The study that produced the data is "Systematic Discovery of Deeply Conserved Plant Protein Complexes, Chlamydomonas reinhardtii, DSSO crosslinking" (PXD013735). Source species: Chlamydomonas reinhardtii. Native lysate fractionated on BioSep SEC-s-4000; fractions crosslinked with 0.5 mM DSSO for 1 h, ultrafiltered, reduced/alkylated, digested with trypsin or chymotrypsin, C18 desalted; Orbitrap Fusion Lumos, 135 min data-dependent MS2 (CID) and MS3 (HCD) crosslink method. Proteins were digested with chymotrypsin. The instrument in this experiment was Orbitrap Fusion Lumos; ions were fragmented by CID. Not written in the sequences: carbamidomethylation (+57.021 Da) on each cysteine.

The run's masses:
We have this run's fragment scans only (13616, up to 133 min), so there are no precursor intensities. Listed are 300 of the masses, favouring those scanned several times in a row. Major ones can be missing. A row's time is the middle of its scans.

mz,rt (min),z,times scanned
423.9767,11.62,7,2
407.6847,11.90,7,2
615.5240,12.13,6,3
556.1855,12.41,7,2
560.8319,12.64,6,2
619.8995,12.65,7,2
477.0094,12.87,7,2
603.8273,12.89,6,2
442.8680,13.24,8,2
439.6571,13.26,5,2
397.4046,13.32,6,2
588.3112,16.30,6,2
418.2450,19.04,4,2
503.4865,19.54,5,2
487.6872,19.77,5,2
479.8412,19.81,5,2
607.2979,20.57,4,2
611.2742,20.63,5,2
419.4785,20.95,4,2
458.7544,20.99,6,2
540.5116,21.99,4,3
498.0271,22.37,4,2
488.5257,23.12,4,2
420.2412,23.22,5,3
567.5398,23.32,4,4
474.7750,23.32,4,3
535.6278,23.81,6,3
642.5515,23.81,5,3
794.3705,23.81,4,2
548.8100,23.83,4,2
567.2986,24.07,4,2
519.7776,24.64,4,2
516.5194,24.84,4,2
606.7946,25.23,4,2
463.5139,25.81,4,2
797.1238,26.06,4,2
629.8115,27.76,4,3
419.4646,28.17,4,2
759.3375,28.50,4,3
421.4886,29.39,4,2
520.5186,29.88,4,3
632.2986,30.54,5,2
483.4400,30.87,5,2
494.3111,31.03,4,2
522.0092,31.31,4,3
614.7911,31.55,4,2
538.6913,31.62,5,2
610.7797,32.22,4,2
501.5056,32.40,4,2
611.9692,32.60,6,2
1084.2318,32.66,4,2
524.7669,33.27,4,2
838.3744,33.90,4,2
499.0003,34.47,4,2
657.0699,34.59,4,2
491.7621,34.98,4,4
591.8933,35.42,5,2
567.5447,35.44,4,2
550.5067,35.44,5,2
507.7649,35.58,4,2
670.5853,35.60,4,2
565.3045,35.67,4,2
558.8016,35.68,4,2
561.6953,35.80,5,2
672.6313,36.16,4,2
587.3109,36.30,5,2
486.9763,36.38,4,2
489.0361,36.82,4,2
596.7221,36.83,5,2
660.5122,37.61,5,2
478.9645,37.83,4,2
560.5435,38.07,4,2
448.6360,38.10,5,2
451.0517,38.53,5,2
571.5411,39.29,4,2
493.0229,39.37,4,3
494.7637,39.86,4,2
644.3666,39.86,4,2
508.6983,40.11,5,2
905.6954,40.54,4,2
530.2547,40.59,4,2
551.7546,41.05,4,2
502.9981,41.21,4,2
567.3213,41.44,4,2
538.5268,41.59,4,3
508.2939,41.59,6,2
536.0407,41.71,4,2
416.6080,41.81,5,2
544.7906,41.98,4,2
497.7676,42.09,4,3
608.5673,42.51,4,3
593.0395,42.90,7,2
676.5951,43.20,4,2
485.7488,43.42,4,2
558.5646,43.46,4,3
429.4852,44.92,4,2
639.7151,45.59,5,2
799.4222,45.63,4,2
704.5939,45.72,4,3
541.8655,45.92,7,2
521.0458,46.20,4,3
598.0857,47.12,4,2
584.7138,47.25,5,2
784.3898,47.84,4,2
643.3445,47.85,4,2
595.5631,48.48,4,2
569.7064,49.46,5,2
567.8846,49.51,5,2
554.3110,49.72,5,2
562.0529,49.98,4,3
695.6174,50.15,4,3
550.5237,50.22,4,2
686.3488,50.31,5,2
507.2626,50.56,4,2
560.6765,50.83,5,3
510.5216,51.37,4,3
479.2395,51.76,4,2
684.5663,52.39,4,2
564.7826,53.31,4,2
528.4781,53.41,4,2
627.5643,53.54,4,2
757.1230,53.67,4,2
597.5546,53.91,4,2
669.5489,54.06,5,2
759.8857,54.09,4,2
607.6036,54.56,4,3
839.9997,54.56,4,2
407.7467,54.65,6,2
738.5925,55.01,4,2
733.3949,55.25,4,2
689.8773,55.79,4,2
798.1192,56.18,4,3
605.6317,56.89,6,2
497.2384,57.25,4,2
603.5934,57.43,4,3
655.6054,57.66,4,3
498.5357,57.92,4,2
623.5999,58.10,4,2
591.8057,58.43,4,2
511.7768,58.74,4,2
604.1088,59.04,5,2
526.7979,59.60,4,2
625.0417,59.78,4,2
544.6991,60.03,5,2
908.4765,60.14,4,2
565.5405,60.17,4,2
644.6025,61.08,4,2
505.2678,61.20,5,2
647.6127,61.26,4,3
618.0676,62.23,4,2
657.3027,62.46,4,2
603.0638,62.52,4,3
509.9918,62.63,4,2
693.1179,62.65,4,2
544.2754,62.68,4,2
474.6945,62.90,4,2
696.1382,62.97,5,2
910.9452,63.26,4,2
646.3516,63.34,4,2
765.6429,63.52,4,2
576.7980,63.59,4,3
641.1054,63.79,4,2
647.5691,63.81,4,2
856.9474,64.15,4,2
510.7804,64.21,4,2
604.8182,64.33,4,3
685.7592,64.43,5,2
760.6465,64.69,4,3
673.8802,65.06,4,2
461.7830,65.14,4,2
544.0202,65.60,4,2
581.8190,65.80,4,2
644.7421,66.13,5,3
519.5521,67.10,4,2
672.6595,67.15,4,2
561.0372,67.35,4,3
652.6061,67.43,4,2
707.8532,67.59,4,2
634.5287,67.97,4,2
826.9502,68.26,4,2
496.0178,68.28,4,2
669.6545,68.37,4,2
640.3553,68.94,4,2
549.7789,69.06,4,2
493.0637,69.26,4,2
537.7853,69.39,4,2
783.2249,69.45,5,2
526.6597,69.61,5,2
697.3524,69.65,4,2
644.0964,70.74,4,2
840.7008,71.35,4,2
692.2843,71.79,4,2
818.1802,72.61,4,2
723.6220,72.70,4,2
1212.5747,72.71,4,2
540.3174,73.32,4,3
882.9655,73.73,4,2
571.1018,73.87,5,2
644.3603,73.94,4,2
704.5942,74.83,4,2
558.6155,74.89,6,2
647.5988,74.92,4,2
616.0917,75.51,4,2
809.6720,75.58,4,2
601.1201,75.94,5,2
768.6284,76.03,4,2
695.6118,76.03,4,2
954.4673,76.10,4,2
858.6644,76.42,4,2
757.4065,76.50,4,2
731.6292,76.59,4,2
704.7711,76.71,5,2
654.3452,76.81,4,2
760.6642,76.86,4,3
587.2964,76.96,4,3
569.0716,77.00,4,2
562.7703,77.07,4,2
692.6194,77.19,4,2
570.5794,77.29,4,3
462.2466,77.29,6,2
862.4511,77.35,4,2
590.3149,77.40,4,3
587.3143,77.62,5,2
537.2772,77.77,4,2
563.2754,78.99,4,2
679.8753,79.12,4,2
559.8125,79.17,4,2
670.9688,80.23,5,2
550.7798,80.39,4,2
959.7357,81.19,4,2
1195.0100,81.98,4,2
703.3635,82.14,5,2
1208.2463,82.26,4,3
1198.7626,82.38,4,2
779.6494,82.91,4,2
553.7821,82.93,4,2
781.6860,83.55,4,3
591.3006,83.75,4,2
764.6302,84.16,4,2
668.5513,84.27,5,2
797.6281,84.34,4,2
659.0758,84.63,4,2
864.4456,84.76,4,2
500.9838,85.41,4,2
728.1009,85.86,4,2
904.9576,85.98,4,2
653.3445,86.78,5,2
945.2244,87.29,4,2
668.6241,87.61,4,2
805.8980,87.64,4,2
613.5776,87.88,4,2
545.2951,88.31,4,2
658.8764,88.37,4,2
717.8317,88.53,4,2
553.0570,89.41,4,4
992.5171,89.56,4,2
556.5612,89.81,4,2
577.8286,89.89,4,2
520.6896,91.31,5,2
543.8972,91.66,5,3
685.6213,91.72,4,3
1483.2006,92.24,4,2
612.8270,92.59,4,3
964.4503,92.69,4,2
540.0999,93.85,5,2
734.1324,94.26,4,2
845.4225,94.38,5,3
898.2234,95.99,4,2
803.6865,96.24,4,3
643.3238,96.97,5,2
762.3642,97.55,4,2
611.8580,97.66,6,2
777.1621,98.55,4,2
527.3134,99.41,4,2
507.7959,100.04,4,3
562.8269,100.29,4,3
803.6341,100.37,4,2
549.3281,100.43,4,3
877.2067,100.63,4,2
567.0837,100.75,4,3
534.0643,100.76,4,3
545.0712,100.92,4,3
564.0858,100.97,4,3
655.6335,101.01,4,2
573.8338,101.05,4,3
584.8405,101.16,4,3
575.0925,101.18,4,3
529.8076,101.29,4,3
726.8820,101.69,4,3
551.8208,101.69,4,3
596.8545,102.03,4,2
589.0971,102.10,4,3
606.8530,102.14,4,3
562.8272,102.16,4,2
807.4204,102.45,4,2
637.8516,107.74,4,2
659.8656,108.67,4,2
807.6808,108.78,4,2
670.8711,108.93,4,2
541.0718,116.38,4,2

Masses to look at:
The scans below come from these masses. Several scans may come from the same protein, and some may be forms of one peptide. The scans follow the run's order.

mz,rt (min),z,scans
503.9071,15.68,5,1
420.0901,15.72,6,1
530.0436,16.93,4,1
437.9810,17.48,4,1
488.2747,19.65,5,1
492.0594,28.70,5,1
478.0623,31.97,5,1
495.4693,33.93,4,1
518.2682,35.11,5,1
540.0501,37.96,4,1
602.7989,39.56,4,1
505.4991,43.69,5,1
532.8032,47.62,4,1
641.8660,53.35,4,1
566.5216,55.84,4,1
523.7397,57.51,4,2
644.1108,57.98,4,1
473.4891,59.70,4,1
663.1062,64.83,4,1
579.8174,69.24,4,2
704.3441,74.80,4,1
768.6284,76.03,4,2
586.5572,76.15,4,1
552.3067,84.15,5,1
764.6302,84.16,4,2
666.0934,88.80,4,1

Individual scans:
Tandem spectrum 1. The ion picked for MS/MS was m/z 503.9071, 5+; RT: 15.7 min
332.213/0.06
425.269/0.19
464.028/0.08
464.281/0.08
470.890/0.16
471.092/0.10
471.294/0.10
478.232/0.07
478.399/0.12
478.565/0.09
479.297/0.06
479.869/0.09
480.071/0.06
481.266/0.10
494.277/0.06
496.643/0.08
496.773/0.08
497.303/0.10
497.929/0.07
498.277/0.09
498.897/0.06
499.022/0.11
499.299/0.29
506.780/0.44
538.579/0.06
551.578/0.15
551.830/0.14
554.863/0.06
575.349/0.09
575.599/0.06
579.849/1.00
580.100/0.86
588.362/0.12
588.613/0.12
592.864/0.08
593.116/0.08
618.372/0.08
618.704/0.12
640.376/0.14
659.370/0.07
Peptide call: AKIAKGEKTGGQKDKAIKAIGKKF (low, 60%)
Protein: Large ribosomal subunit protein uL4 C-terminal domain-containing protein (CHLRE_09g397697v5, A8J0I0), if the peptide is right
Marked peaks: 332.213 y6++; 464.281 b9++; 479.297 y4; 575.349 y5-NH3; 618.372 b18+++; 618.704 b18+++ isotope; 640.376 b13-H2O++

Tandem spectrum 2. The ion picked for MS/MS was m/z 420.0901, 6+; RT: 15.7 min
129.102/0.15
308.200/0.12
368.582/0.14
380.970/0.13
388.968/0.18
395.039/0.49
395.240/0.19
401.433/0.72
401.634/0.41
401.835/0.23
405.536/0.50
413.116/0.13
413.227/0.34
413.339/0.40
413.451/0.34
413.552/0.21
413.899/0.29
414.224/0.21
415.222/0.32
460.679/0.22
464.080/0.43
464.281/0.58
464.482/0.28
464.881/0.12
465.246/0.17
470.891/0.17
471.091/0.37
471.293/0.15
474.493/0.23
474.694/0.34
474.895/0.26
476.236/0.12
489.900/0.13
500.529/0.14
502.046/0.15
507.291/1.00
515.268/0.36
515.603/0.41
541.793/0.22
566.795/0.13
Peptide call: AKIAKGEKTGGQKDKAIKAIGKKF (low, 60%)
Protein: Large ribosomal subunit protein uL4 C-terminal domain-containing protein (CHLRE_09g397697v5, A8J0I0), if the peptide is right
Marked peaks: 368.582 y10+++; 464.281 b9++

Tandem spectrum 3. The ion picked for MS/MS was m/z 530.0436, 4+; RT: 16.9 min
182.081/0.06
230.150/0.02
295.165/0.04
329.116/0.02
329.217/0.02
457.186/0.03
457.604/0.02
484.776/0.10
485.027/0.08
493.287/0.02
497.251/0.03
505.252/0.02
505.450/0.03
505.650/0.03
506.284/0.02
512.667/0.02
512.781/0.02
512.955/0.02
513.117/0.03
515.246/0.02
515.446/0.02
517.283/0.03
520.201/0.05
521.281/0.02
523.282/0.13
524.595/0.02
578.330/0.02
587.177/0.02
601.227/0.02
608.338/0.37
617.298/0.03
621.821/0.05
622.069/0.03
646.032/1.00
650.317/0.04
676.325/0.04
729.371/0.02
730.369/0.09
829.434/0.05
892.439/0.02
Peptide call: no reliable match

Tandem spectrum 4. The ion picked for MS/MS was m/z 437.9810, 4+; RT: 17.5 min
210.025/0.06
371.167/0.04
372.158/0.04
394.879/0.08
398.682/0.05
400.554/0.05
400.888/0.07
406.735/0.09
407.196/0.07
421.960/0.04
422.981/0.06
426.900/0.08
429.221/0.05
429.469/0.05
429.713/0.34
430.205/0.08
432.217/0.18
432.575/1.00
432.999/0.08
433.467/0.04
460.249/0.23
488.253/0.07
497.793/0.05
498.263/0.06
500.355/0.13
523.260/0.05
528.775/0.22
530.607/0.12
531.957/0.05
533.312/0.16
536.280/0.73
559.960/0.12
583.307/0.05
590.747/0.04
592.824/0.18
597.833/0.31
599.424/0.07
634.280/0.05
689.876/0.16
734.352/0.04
Peptide call: AANNPSEATIAKRRSY (fairly high, 90%)
Protein: magnesium chelatase (CHLRE_07g325500v5, A8I7P5)
Marked peaks: 371.167 b4; 460.249 y12+++; 497.793 y8++; 498.263 y13+++; 533.312 y9++; 536.280 y14+++; 559.960 y15+++; 597.833 y10++; 689.876 y12++

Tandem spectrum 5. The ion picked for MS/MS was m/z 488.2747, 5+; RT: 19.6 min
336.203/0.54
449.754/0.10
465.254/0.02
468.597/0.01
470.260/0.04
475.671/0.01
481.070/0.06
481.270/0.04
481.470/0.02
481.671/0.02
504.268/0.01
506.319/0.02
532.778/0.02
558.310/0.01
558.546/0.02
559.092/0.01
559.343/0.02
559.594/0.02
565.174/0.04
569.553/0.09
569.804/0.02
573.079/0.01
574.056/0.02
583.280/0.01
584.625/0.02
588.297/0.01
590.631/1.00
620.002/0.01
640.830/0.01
Peptide call: ERKKPHVNIGTIGHVDHGKTTL (low, 60%)
Protein: Elongation factor Tu, chloroplastic (tufA, P17746), if the peptide is right
Marked peaks: 504.268 y9++; 532.778 y10++

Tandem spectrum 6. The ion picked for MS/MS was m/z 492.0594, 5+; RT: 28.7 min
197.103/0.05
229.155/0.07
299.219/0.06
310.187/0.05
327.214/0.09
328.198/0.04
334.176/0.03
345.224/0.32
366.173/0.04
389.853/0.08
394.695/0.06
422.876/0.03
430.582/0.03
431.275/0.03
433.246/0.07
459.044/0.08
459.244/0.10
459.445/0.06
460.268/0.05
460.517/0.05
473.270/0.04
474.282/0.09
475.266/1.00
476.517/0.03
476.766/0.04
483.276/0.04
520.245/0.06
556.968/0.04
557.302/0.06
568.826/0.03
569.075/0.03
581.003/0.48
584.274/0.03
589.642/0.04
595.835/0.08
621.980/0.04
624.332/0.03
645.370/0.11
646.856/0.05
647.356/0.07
Peptide call: SIRCRDNHGAVAEEALRRAKF (fairly high, 90%)
Protein: Uncharacterized protein (CHLRE_09g388200v5, A8IZK3)
Marked peaks: 366.173 b9+++; 389.853 b10+++; 394.695 b6++; 422.876 b11+++; 430.582 y11+++; 431.275 y7++; 473.270 y13+++; 520.245 b8++; 556.968 y15+++; 557.302 y15+++ isotope; 584.274 b10++; 595.835 y10++; 645.370 y11++

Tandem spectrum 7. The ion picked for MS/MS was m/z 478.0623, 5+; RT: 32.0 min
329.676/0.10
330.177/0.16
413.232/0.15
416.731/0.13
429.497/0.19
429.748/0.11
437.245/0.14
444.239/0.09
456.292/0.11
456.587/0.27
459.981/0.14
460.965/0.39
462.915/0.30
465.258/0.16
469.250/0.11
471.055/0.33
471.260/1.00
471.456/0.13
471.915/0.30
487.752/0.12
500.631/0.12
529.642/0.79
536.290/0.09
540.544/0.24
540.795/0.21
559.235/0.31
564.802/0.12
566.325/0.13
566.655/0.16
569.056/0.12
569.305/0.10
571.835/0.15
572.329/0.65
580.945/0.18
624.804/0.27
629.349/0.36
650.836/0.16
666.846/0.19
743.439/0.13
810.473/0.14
Peptide call: INSDEIQSAVRPAKSAGPKHAPL (low, 60%)
Protein: Large ribosomal subunit protein uL4 C-terminal domain-containing protein (CHLRE_09g397697v5, A8J0I0), if the peptide is right
Marked peaks: 437.245 y4; 500.631 y15+++; 529.642 y16+++; 559.235 b5; 572.329 y17+++

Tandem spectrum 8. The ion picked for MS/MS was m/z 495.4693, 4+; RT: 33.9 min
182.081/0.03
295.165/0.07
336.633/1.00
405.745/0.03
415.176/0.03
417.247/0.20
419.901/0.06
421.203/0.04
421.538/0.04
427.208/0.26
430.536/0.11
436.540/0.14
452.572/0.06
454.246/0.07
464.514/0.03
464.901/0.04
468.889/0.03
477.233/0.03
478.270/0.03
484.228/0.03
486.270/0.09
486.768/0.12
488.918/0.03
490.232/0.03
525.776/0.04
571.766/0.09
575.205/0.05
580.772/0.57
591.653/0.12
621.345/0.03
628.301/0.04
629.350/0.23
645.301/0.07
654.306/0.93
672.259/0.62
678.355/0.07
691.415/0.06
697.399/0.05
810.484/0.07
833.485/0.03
Peptide call: DAGMKRADVDTFPCCVH (fairly high, 90%)
Protein: Uncharacterized protein (CHLRE_09g388200v5, A8IZK3)
Marked peaks: 336.633 y5++; 415.176 y3; 436.540 b12+++; 468.889 b13+++; 571.766 b11-H2O++; 575.205 y4; 580.772 b11++; 645.301 b12-H2O++; 654.306 b12++; 672.259 y5

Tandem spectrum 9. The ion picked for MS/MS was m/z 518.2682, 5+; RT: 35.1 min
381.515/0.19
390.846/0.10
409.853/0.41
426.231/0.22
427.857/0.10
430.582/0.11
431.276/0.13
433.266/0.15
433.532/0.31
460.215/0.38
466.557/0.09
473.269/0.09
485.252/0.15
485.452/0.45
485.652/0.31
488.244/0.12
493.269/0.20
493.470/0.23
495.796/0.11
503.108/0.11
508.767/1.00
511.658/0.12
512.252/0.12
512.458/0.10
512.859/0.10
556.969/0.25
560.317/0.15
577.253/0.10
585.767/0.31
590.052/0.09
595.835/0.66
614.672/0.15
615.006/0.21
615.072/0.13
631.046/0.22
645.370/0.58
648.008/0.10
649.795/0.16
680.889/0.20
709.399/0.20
Against scan 6, the neutral mass is about 131.04 Da heavier. The peaks in common include scan 6's y7++, y10++, y11++, y11+++, y13+++ and y15+++. Shifted by that mass, divided by the ion's charge: that scan's b6++ to 460.215 (b7++ here), b8++ to 585.767 (b9++ here), b9+++ to 409.853 (b10+++ here), b10++ to 649.795 (b11++ here), b10+++ to 433.532 (b11+++ here).
Peptide call: MSIRCRDNHGAVAEEALRRAKF (fairly high, 90%)
Protein: Uncharacterized protein (CHLRE_09g388200v5, A8IZK3)
Marked peaks: 390.846 b9+++; 409.853 b10+++; 430.582 y11+++; 431.276 y7++; 433.532 b11+++; 460.215 b7++; 466.557 b12+++; 473.269 y13+++; 495.796 y8++; 556.969 y15+++; 560.317 y9++; 577.253 b9-NH3++; 585.767 b9++; 595.835 y10++; 645.370 y11++; 649.795 b11++; 680.889 y12++; 709.399 y13++

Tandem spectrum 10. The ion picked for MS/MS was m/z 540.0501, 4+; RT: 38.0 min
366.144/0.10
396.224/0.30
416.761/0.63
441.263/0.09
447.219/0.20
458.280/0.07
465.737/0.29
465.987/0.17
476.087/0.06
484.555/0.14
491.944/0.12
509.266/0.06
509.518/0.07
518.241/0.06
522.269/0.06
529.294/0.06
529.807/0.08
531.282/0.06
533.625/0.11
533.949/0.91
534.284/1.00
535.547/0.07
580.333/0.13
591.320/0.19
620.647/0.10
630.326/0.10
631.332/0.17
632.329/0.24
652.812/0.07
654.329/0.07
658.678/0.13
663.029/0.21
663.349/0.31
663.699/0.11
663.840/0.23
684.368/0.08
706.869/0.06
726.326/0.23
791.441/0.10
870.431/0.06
Peptide call: AVVREEADKTPELRQRLF (fairly high, 90%)
Protein: tRNA (uracil(54)-C(5))-methyltransferase (CHLRE_01g021150v5, A0A2K3E624)
Marked peaks: 416.761 y6++; 491.944 y12+++; 529.807 y8++; 535.547 parent-H2O++++; 580.333 y9++; 654.329 b12-H2O++; 663.029 y16+++; 684.368 b6; 870.431 b8

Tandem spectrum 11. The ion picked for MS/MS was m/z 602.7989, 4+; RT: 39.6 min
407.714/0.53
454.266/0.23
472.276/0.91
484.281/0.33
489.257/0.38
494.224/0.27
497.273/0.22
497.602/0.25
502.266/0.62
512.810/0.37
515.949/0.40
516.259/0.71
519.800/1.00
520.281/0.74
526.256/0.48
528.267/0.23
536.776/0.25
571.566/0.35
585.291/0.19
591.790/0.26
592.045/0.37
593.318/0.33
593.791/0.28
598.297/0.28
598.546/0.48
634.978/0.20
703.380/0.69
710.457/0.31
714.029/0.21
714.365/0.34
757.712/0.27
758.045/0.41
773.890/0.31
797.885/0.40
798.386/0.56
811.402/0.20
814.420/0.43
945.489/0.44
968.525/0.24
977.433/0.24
Peptide call: HMERLAEQEKSGPTPDIAGRW (low, 60%)
Protein: Plastid lipid-associated protein/fibrillin conserved domain-containing protein (CHLRE_12g534250v5, A8IVP7), if the peptide is right
Marked peaks: 407.714 y7++; 489.257 y4; 598.297 parent-H2O++++; 598.546 parent-NH3++++; 714.029 y19+++; 714.365 y19+++ isotope; 757.712 y20+++; 758.045 y20+++ isotope; 797.885 b14++; 798.386 b14++ isotope; 814.420 y7

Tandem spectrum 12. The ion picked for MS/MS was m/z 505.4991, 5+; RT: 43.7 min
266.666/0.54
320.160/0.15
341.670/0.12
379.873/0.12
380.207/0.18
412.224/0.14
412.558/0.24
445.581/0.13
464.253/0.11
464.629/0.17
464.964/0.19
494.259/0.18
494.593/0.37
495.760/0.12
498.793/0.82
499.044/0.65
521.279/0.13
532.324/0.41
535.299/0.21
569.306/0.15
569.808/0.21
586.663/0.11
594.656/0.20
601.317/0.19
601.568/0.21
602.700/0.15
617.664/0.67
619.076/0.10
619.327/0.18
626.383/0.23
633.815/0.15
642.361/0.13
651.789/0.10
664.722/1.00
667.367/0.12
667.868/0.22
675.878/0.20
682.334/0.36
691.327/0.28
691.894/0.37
Peptide call: MKKLPNKRVVRLDGVAADPLRF (low, 60%)
Protein: Uncharacterized protein (CHLRE_10g439900v5, A0A2K3DAF7), if the peptide is right
Marked peaks: 266.666 y4++; 464.253 y9-H2O++; 532.324 y4; 602.700 b16+++; 626.383 b17+++; 664.722 b18+++

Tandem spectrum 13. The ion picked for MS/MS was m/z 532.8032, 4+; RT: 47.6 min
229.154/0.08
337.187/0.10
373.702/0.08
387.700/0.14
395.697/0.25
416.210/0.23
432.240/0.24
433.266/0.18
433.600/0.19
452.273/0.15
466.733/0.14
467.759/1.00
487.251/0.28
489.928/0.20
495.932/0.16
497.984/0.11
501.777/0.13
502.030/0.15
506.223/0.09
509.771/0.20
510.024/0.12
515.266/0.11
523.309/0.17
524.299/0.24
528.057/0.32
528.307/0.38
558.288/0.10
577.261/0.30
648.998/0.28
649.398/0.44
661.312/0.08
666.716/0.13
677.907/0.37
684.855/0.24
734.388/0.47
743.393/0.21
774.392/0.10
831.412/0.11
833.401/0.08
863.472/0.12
Peptide call: SSRVACIGPNGAGKSTLIKVL (low, 60%)
Protein: Elongation factor 3 (CHLRE_04g222700v5, A8ISZ1), if the peptide is right
Marked peaks: 387.700 b7++; 416.210 b8++; 433.266 y13+++; 433.600 y13+++ isotope; 452.273 y14+++; 515.266 b16+++; 528.307 parent-H2O++++; 649.398 y13++; 661.312 b6; 677.907 y14++; 774.392 b7; 831.412 b8

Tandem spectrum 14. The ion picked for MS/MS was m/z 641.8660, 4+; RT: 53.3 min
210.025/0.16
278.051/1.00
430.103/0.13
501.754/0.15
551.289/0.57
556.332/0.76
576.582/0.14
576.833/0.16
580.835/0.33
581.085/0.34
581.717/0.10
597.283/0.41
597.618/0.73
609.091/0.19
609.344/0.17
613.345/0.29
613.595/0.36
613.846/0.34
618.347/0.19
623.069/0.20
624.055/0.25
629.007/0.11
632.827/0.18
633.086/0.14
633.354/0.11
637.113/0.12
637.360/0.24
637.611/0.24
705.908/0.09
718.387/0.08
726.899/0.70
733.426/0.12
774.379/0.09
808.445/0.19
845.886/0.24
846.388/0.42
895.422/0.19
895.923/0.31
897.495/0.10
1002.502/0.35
Peptide call: KDRLQQLRDIGEPIKRRAEEL isolated at M+1 (low, 60%)
Protein: Uncharacterized protein (CHLRE_10g439900v5, A0A2K3DAF7), if the peptide is right
Marked peaks: 556.332 y9++; 580.835 y19++++; 581.085 y19++++ isotope; 637.113 parent-H2O++++; 637.360 parent-NH3++++; 637.611 parent-NH3++++ isotope; 705.908 y12++; 718.387 b12-NH3++; 726.899 b12++

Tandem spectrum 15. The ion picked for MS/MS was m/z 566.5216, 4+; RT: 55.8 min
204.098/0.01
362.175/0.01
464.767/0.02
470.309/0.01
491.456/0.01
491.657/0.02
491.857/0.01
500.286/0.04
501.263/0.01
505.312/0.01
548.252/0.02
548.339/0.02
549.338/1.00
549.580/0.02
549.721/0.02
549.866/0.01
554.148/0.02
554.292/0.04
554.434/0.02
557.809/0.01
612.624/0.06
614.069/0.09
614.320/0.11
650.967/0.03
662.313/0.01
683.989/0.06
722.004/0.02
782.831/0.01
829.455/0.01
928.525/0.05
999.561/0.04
Peptide call: VNVDPEKMDAAIRENDGKDF (low, 60%)
Protein: Uncharacterized protein (CHLRE_02g079400v5, A8IAJ4), if the peptide is right
Marked peaks: 612.624 y16+++; 650.967 y17+++; 683.989 y18+++; 722.004 y19+++

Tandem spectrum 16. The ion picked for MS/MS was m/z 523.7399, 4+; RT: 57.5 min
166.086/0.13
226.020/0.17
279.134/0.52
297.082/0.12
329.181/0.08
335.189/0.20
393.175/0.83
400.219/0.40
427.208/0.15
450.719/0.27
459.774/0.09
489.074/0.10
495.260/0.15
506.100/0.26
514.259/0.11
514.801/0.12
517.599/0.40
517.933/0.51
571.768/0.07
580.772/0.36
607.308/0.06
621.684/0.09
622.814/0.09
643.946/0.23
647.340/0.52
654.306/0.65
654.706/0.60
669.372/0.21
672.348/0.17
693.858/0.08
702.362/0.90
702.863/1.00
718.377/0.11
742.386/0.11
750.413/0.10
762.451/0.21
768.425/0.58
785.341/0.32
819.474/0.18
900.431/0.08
Against scan 8, the neutral mass is about 113.08 Da heavier. Shared peaks include that scan's b11++ and b12++. Shifted by that mass, divided by the ion's charge: scan 8's y5 to 785.341 (y6 here), y5++ to 393.175 (y6++ here).
Peptide call: DAGMKRADVDTFPCCVHL (low, 60%)
Protein: Uncharacterized protein (CHLRE_09g388200v5, A8IZK3), if the peptide is right
Marked peaks: 393.175 y6++; 571.768 b11-H2O++; 580.772 b11++; 654.306 b12++; 785.341 y6

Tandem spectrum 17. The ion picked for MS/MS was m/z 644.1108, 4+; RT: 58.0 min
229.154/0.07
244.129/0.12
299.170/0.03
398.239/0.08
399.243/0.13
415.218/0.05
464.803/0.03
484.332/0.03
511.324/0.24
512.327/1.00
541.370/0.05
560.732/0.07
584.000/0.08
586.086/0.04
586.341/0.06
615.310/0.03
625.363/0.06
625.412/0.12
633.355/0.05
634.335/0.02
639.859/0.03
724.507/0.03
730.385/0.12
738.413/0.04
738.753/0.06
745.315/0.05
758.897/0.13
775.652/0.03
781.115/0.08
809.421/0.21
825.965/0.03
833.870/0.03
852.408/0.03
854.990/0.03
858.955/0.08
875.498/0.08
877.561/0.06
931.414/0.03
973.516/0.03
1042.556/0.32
Peptide call: TMKAAKILVTGPGQGRESAIREIF (fairly high, 90%)
Protein: Small ribosomal subunit protein uS11c (rps11, Q7YKX3)
Marked peaks: 586.086 y22++++; 586.341 y22++++ isotope; 639.859 parent-NH3++++; 730.385 y13++; 738.413 y21+++; 738.753 y21+++ isotope; 758.897 y14++; 781.115 y22+++; 809.421 y15++; 858.955 y16++

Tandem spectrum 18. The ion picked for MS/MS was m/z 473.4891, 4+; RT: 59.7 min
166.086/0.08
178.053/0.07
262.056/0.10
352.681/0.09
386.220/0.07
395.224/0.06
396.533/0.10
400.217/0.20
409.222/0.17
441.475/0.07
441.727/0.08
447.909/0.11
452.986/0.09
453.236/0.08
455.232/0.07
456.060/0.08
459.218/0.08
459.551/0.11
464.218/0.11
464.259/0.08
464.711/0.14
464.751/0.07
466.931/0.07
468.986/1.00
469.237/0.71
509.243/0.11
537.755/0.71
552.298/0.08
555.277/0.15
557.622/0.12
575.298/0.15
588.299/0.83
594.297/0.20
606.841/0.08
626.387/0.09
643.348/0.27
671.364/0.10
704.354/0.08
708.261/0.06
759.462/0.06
Peptide call: AMRFPTIGFDKAAM[Oxidation]RY (low, 60%)
Protein: Serine hydroxymethyltransferase (shmt, Q8W4V3), if the peptide is right
Marked peaks: 352.681 b6++; 396.533 y10+++; 400.217 b7-H2O++; 409.222 b7++; 468.986 parent-H2O++++; 469.237 parent-NH3++++; 509.243 y8++; 537.755 y9++; 594.297 y10++; 704.354 b6

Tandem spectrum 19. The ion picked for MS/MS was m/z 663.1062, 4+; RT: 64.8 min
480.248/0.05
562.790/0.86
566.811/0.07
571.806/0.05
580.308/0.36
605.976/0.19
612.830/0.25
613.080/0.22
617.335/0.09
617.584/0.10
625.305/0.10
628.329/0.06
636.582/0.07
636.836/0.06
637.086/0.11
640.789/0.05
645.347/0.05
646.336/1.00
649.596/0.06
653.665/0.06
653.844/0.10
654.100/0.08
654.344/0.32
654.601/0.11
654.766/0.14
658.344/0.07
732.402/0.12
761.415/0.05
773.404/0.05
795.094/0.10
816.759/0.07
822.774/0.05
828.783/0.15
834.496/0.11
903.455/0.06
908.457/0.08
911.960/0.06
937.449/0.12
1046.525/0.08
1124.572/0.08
Peptide call: IIRSINHPEEVQETVHKLASTTF (fairly high, 90%)
Protein: Elongation factor 3 (CHLRE_04g222700v5, A8ISZ1)
Marked peaks: 605.976 y16+++; 617.335 y11++; 628.329 b16+++; 732.402 b19+++; 761.415 b20+++; 773.404 b13++; 795.094 b21+++; 828.783 b22+++; 834.496 b7; 908.457 y16++

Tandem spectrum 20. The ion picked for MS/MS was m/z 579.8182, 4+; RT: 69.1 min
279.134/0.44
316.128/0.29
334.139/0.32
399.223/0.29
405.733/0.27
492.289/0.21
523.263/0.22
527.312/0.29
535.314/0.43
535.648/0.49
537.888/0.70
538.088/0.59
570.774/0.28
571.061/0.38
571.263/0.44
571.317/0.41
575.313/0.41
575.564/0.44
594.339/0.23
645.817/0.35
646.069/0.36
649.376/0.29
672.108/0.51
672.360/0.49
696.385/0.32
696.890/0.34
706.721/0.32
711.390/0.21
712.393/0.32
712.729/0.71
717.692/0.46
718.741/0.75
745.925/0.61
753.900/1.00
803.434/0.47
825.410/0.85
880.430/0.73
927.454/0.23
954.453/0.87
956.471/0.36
Peptide call: RAIANGQVDGFPPKDVLRTVY (fairly high, 85%)
Protein: Elongation factor 3 (CHLRE_04g222700v5, A8ISZ1)
Marked peaks: 405.733 b8++; 575.313 parent-H2O++++; 575.564 parent-NH3++++; 594.339 y10++; 696.385 y12++; 696.890 y12++ isotope; 711.390 b7; 712.393 b20+++; 712.729 b20+++ isotope; 753.900 y13++; 803.434 y14++

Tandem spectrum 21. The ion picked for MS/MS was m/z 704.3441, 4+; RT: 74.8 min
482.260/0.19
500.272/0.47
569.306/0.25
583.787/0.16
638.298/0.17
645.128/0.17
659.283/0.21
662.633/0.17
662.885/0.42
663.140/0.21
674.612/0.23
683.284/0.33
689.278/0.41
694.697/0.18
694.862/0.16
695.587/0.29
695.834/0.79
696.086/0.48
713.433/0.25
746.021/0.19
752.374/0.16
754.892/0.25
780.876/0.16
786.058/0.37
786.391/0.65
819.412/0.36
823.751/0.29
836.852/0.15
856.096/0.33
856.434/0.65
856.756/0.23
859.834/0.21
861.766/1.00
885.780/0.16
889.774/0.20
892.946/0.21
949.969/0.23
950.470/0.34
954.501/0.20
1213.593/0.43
Peptide call: CANLTNNKNFEIEEWRDKVIGTY (fairly high, 90%)
Protein: Elongation factor 3 (CHLRE_04g222700v5, A8ISZ1)
Marked peaks: 569.306 y9++; 752.374 y18+++; 754.892 y12++; 786.058 y19+++; 786.391 y19+++ isotope; 819.412 y13++; 823.751 y20+++; 861.766 y21+++; 892.946 y14++; 949.969 y15++; 950.470 y15++ isotope

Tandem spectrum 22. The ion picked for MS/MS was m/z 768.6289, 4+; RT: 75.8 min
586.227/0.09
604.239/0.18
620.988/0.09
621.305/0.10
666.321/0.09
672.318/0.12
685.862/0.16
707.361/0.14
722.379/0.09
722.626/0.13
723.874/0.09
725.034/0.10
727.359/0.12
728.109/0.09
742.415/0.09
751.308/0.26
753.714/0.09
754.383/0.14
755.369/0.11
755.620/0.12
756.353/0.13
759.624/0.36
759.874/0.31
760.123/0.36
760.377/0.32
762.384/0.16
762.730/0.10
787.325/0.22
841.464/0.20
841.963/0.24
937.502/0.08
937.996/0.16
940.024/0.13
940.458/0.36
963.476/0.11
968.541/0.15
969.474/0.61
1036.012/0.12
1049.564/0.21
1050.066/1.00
Peptide call: IIAMKEALETDELM[Oxidation]QKVSTEEQRESF (very low, 30%); alternatively IIAM[Oxidation]KEALETDELMQKVSTEEQRESF (very low, 30%)
Too few site-determining ions to place the modification firmly.
Protein: Uncharacterized protein (CHLRE_10g439900v5, A0A2K3DAF7), if the peptide is right
Marked peaks under the best match: 620.988 b16+++; 666.321 y5; 940.458 b24+++; 969.474 b25+++

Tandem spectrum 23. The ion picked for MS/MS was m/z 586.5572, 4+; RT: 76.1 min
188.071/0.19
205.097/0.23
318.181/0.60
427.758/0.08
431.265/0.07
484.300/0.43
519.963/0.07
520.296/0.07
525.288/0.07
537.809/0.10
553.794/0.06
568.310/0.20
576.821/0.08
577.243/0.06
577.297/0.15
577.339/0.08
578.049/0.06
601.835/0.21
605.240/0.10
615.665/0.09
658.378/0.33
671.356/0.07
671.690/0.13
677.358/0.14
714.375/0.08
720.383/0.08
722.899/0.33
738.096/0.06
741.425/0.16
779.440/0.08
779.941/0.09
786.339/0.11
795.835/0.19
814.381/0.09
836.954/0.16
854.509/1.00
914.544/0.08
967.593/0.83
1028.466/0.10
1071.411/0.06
Peptide call: GGAQGQATDIEIQANEILHHKL (fairly high, 90%)
Protein: ATP-dependent Clp protease proteolytic subunit (CHLRE_12g486100v5, A8IL21)
Marked peaks: 519.963 y13+++; 520.296 y13+++ isotope; 537.809 y9++; 601.835 y10++; 615.665 y16+++; 658.378 y11++; 677.358 y18+++; 722.899 y12++; 779.440 y13++; 779.941 y13++ isotope; 786.339 b9; 836.954 y14++; 1028.466 b11

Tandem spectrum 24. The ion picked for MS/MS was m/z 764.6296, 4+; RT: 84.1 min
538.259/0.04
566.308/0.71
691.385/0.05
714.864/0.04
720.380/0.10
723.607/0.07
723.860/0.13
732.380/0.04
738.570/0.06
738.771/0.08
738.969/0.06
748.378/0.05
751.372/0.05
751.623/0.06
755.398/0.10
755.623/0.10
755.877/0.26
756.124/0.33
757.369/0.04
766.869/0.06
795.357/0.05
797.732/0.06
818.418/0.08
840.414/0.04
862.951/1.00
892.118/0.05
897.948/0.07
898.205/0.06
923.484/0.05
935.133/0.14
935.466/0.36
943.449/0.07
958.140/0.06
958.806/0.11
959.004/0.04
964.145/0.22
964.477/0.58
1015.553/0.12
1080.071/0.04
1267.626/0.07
Peptide call: IIAMKEALETDELMQKVSTEEQRESF (low, 60%)
Protein: Uncharacterized protein (CHLRE_10g439900v5, A0A2K3DAF7), if the peptide is right
Marked peaks: 538.259 y4; 720.380 b13-H2O++; 795.357 y6; 892.118 b23+++; 935.133 b24+++; 935.466 b24+++ isotope; 964.145 b25+++; 964.477 b25+++ isotope

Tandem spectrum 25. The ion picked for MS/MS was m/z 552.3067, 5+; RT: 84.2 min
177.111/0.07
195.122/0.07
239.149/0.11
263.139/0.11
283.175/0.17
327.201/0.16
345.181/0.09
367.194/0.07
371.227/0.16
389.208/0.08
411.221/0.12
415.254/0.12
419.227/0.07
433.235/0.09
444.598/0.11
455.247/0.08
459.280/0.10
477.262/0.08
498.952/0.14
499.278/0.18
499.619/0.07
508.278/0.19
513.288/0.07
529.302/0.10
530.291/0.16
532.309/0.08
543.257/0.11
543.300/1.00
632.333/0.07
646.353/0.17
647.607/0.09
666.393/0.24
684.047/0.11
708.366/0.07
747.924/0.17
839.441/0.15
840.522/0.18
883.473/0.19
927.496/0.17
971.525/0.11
Peptide call: TAVHDAILDDLVYPTEIVGKRIRY (low, 60%)
Protein: 40S ribosomal protein S7 (CHLRE_12g498900v5, A8JGI9), if the peptide is right
Marked peaks: 444.598 y11+++; 498.952 y12+++; 632.333 b12++; 646.353 y16+++; 666.393 y11++; 684.047 y17+++; 708.366 b7; 747.924 y12++

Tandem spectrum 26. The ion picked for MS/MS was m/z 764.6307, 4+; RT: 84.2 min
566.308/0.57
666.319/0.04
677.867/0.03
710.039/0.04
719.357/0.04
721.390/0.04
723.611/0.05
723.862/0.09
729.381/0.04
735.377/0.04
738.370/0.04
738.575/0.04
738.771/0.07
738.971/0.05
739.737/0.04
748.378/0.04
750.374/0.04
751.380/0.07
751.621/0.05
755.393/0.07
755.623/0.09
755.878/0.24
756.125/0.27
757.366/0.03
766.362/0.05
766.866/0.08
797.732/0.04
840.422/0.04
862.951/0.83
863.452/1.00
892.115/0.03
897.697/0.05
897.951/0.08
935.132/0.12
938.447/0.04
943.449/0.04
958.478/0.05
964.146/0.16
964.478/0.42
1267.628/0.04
Peptide call: IIAMKEALETDELMQKVSTEEQRESF (low, 60%)
Protein: Uncharacterized protein (CHLRE_10g439900v5, A0A2K3DAF7), if the peptide is right
Marked peaks: 666.319 y5; 729.381 b13++; 892.115 b23+++; 935.132 b24+++; 964.146 b25+++; 964.478 b25+++ isotope

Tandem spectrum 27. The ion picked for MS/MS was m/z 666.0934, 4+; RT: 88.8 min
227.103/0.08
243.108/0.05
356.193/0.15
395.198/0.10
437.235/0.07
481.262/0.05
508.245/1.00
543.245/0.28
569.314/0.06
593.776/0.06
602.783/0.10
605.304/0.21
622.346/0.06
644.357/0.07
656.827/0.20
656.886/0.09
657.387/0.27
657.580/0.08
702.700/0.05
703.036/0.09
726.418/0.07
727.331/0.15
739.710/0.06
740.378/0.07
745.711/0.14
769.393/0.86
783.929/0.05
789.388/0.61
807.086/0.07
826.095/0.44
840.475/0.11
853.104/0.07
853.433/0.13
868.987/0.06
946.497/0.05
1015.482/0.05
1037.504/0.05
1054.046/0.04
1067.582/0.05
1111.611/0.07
Peptide call: NAGLAEVDPDLFDIIEKEKNRQF (fairly high, 90%)
Protein: Serine hydroxymethyltransferase (shmt, Q8W4V3)
Marked peaks: 243.108 b3; 356.193 b4; 644.357 y10-NH3++; 702.700 y17+++; 703.036 y17+++ isotope; 745.711 y18+++; 769.393 y19+++; 807.086 y20+++; 826.095 y21+++; 946.497 y15++

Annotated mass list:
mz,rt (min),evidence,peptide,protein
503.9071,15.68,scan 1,AKIAKGEKTGGQKDKAIKAIGKKF (uncertain),"Large ribosomal subunit protein uL4 C-terminal domain-containing protein (A8J0I0), if the peptide is right"
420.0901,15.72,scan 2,AKIAKGEKTGGQKDKAIKAIGKKF (uncertain),"Large ribosomal subunit protein uL4 C-terminal domain-containing protein (A8J0I0), if the peptide is right"
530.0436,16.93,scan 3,unassigned,-
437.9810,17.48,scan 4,AANNPSEATIAKRRSY,magnesium chelatase (A8I7P5)
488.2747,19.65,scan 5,ERKKPHVNIGTIGHVDHGKTTL (uncertain),"tufA, if the peptide is right"
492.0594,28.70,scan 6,SIRCRDNHGAVAEEALRRAKF,Uncharacterized protein (A8IZK3)
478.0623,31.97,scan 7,INSDEIQSAVRPAKSAGPKHAPL (uncertain),"Large ribosomal subunit protein uL4 C-terminal domain-containing protein (A8J0I0), if the peptide is right"
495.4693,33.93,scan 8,DAGMKRADVDTFPCCVH,Uncharacterized protein (A8IZK3)
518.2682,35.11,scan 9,MSIRCRDNHGAVAEEALRRAKF,Uncharacterized protein (A8IZK3)
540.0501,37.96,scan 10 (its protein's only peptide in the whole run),AVVREEADKTPELRQRLF,tRNA (uracil(54)-C(5))-methyltransferase (A0A2K3E624) (rests on one peptide)
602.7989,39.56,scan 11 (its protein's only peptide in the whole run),HMERLAEQEKSGPTPDIAGRW (uncertain),"Plastid lipid-associated protein/fibrillin conserved domain-containing protein (A8IVP7), if the peptide is right (rests on one peptide)"
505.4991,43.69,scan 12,MKKLPNKRVVRLDGVAADPLRF (uncertain),"Uncharacterized protein (A0A2K3DAF7), if the peptide is right"
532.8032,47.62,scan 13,SSRVACIGPNGAGKSTLIKVL (uncertain),"Elongation factor 3 (A8ISZ1), if the peptide is right"
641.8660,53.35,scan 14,KDRLQQLRDIGEPIKRRAEEL isolated at M+1 (uncertain),"Uncharacterized protein (A0A2K3DAF7), if the peptide is right"
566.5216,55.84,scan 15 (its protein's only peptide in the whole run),VNVDPEKMDAAIRENDGKDF (uncertain),"Uncharacterized protein (A8IAJ4), if the peptide is right (rests on one peptide)"
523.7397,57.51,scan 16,DAGMKRADVDTFPCCVHL (uncertain),"Uncharacterized protein (A8IZK3), if the peptide is right"
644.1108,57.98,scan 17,TMKAAKILVTGPGQGRESAIREIF,rps11
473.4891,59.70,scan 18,AMRFPTIGFDKAAM[Oxidation]RY (uncertain),"shmt, if the peptide is right"
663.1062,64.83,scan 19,IIRSINHPEEVQETVHKLASTTF,Elongation factor 3 (A8ISZ1)
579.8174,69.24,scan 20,RAIANGQVDGFPPKDVLRTVY,Elongation factor 3 (A8ISZ1)
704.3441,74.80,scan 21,CANLTNNKNFEIEEWRDKVIGTY,Elongation factor 3 (A8ISZ1)
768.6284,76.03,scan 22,IIAMKEALETDELM[Oxidation]QKVSTEEQRESF (only a guess),"Uncharacterized protein (A0A2K3DAF7), if the peptide is right"
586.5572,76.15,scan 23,GGAQGQATDIEIQANEILHHKL,ATP-dependent Clp protease proteolytic subunit (A8IL21)
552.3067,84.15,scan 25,TAVHDAILDDLVYPTEIVGKRIRY (uncertain),"40S ribosomal protein S7 (A8JGI9), if the peptide is right"
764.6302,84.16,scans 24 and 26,IIAMKEALETDELMQKVSTEEQRESF (uncertain),"Uncharacterized protein (A0A2K3DAF7), if the peptide is right"
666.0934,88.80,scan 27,NAGLAEVDPDLFDIIEKEKNRQF,shmt

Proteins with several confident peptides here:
- Scans 6, 8 and 9: 3 peptides of Uncharacterized protein (CHLRE_09g388200v5, A8IZK3). These scans cover residues 35-51 and 136-157 of its 230 residues. Scan 16 may belong here too.
- Scans 19, 20 and 21: 3 peptides of Elongation factor 3 (CHLRE_04g222700v5, A8ISZ1). These scans cover residues 225-247, 382-404 and 488-508 of its 1053 residues. Scan 13 may belong here too.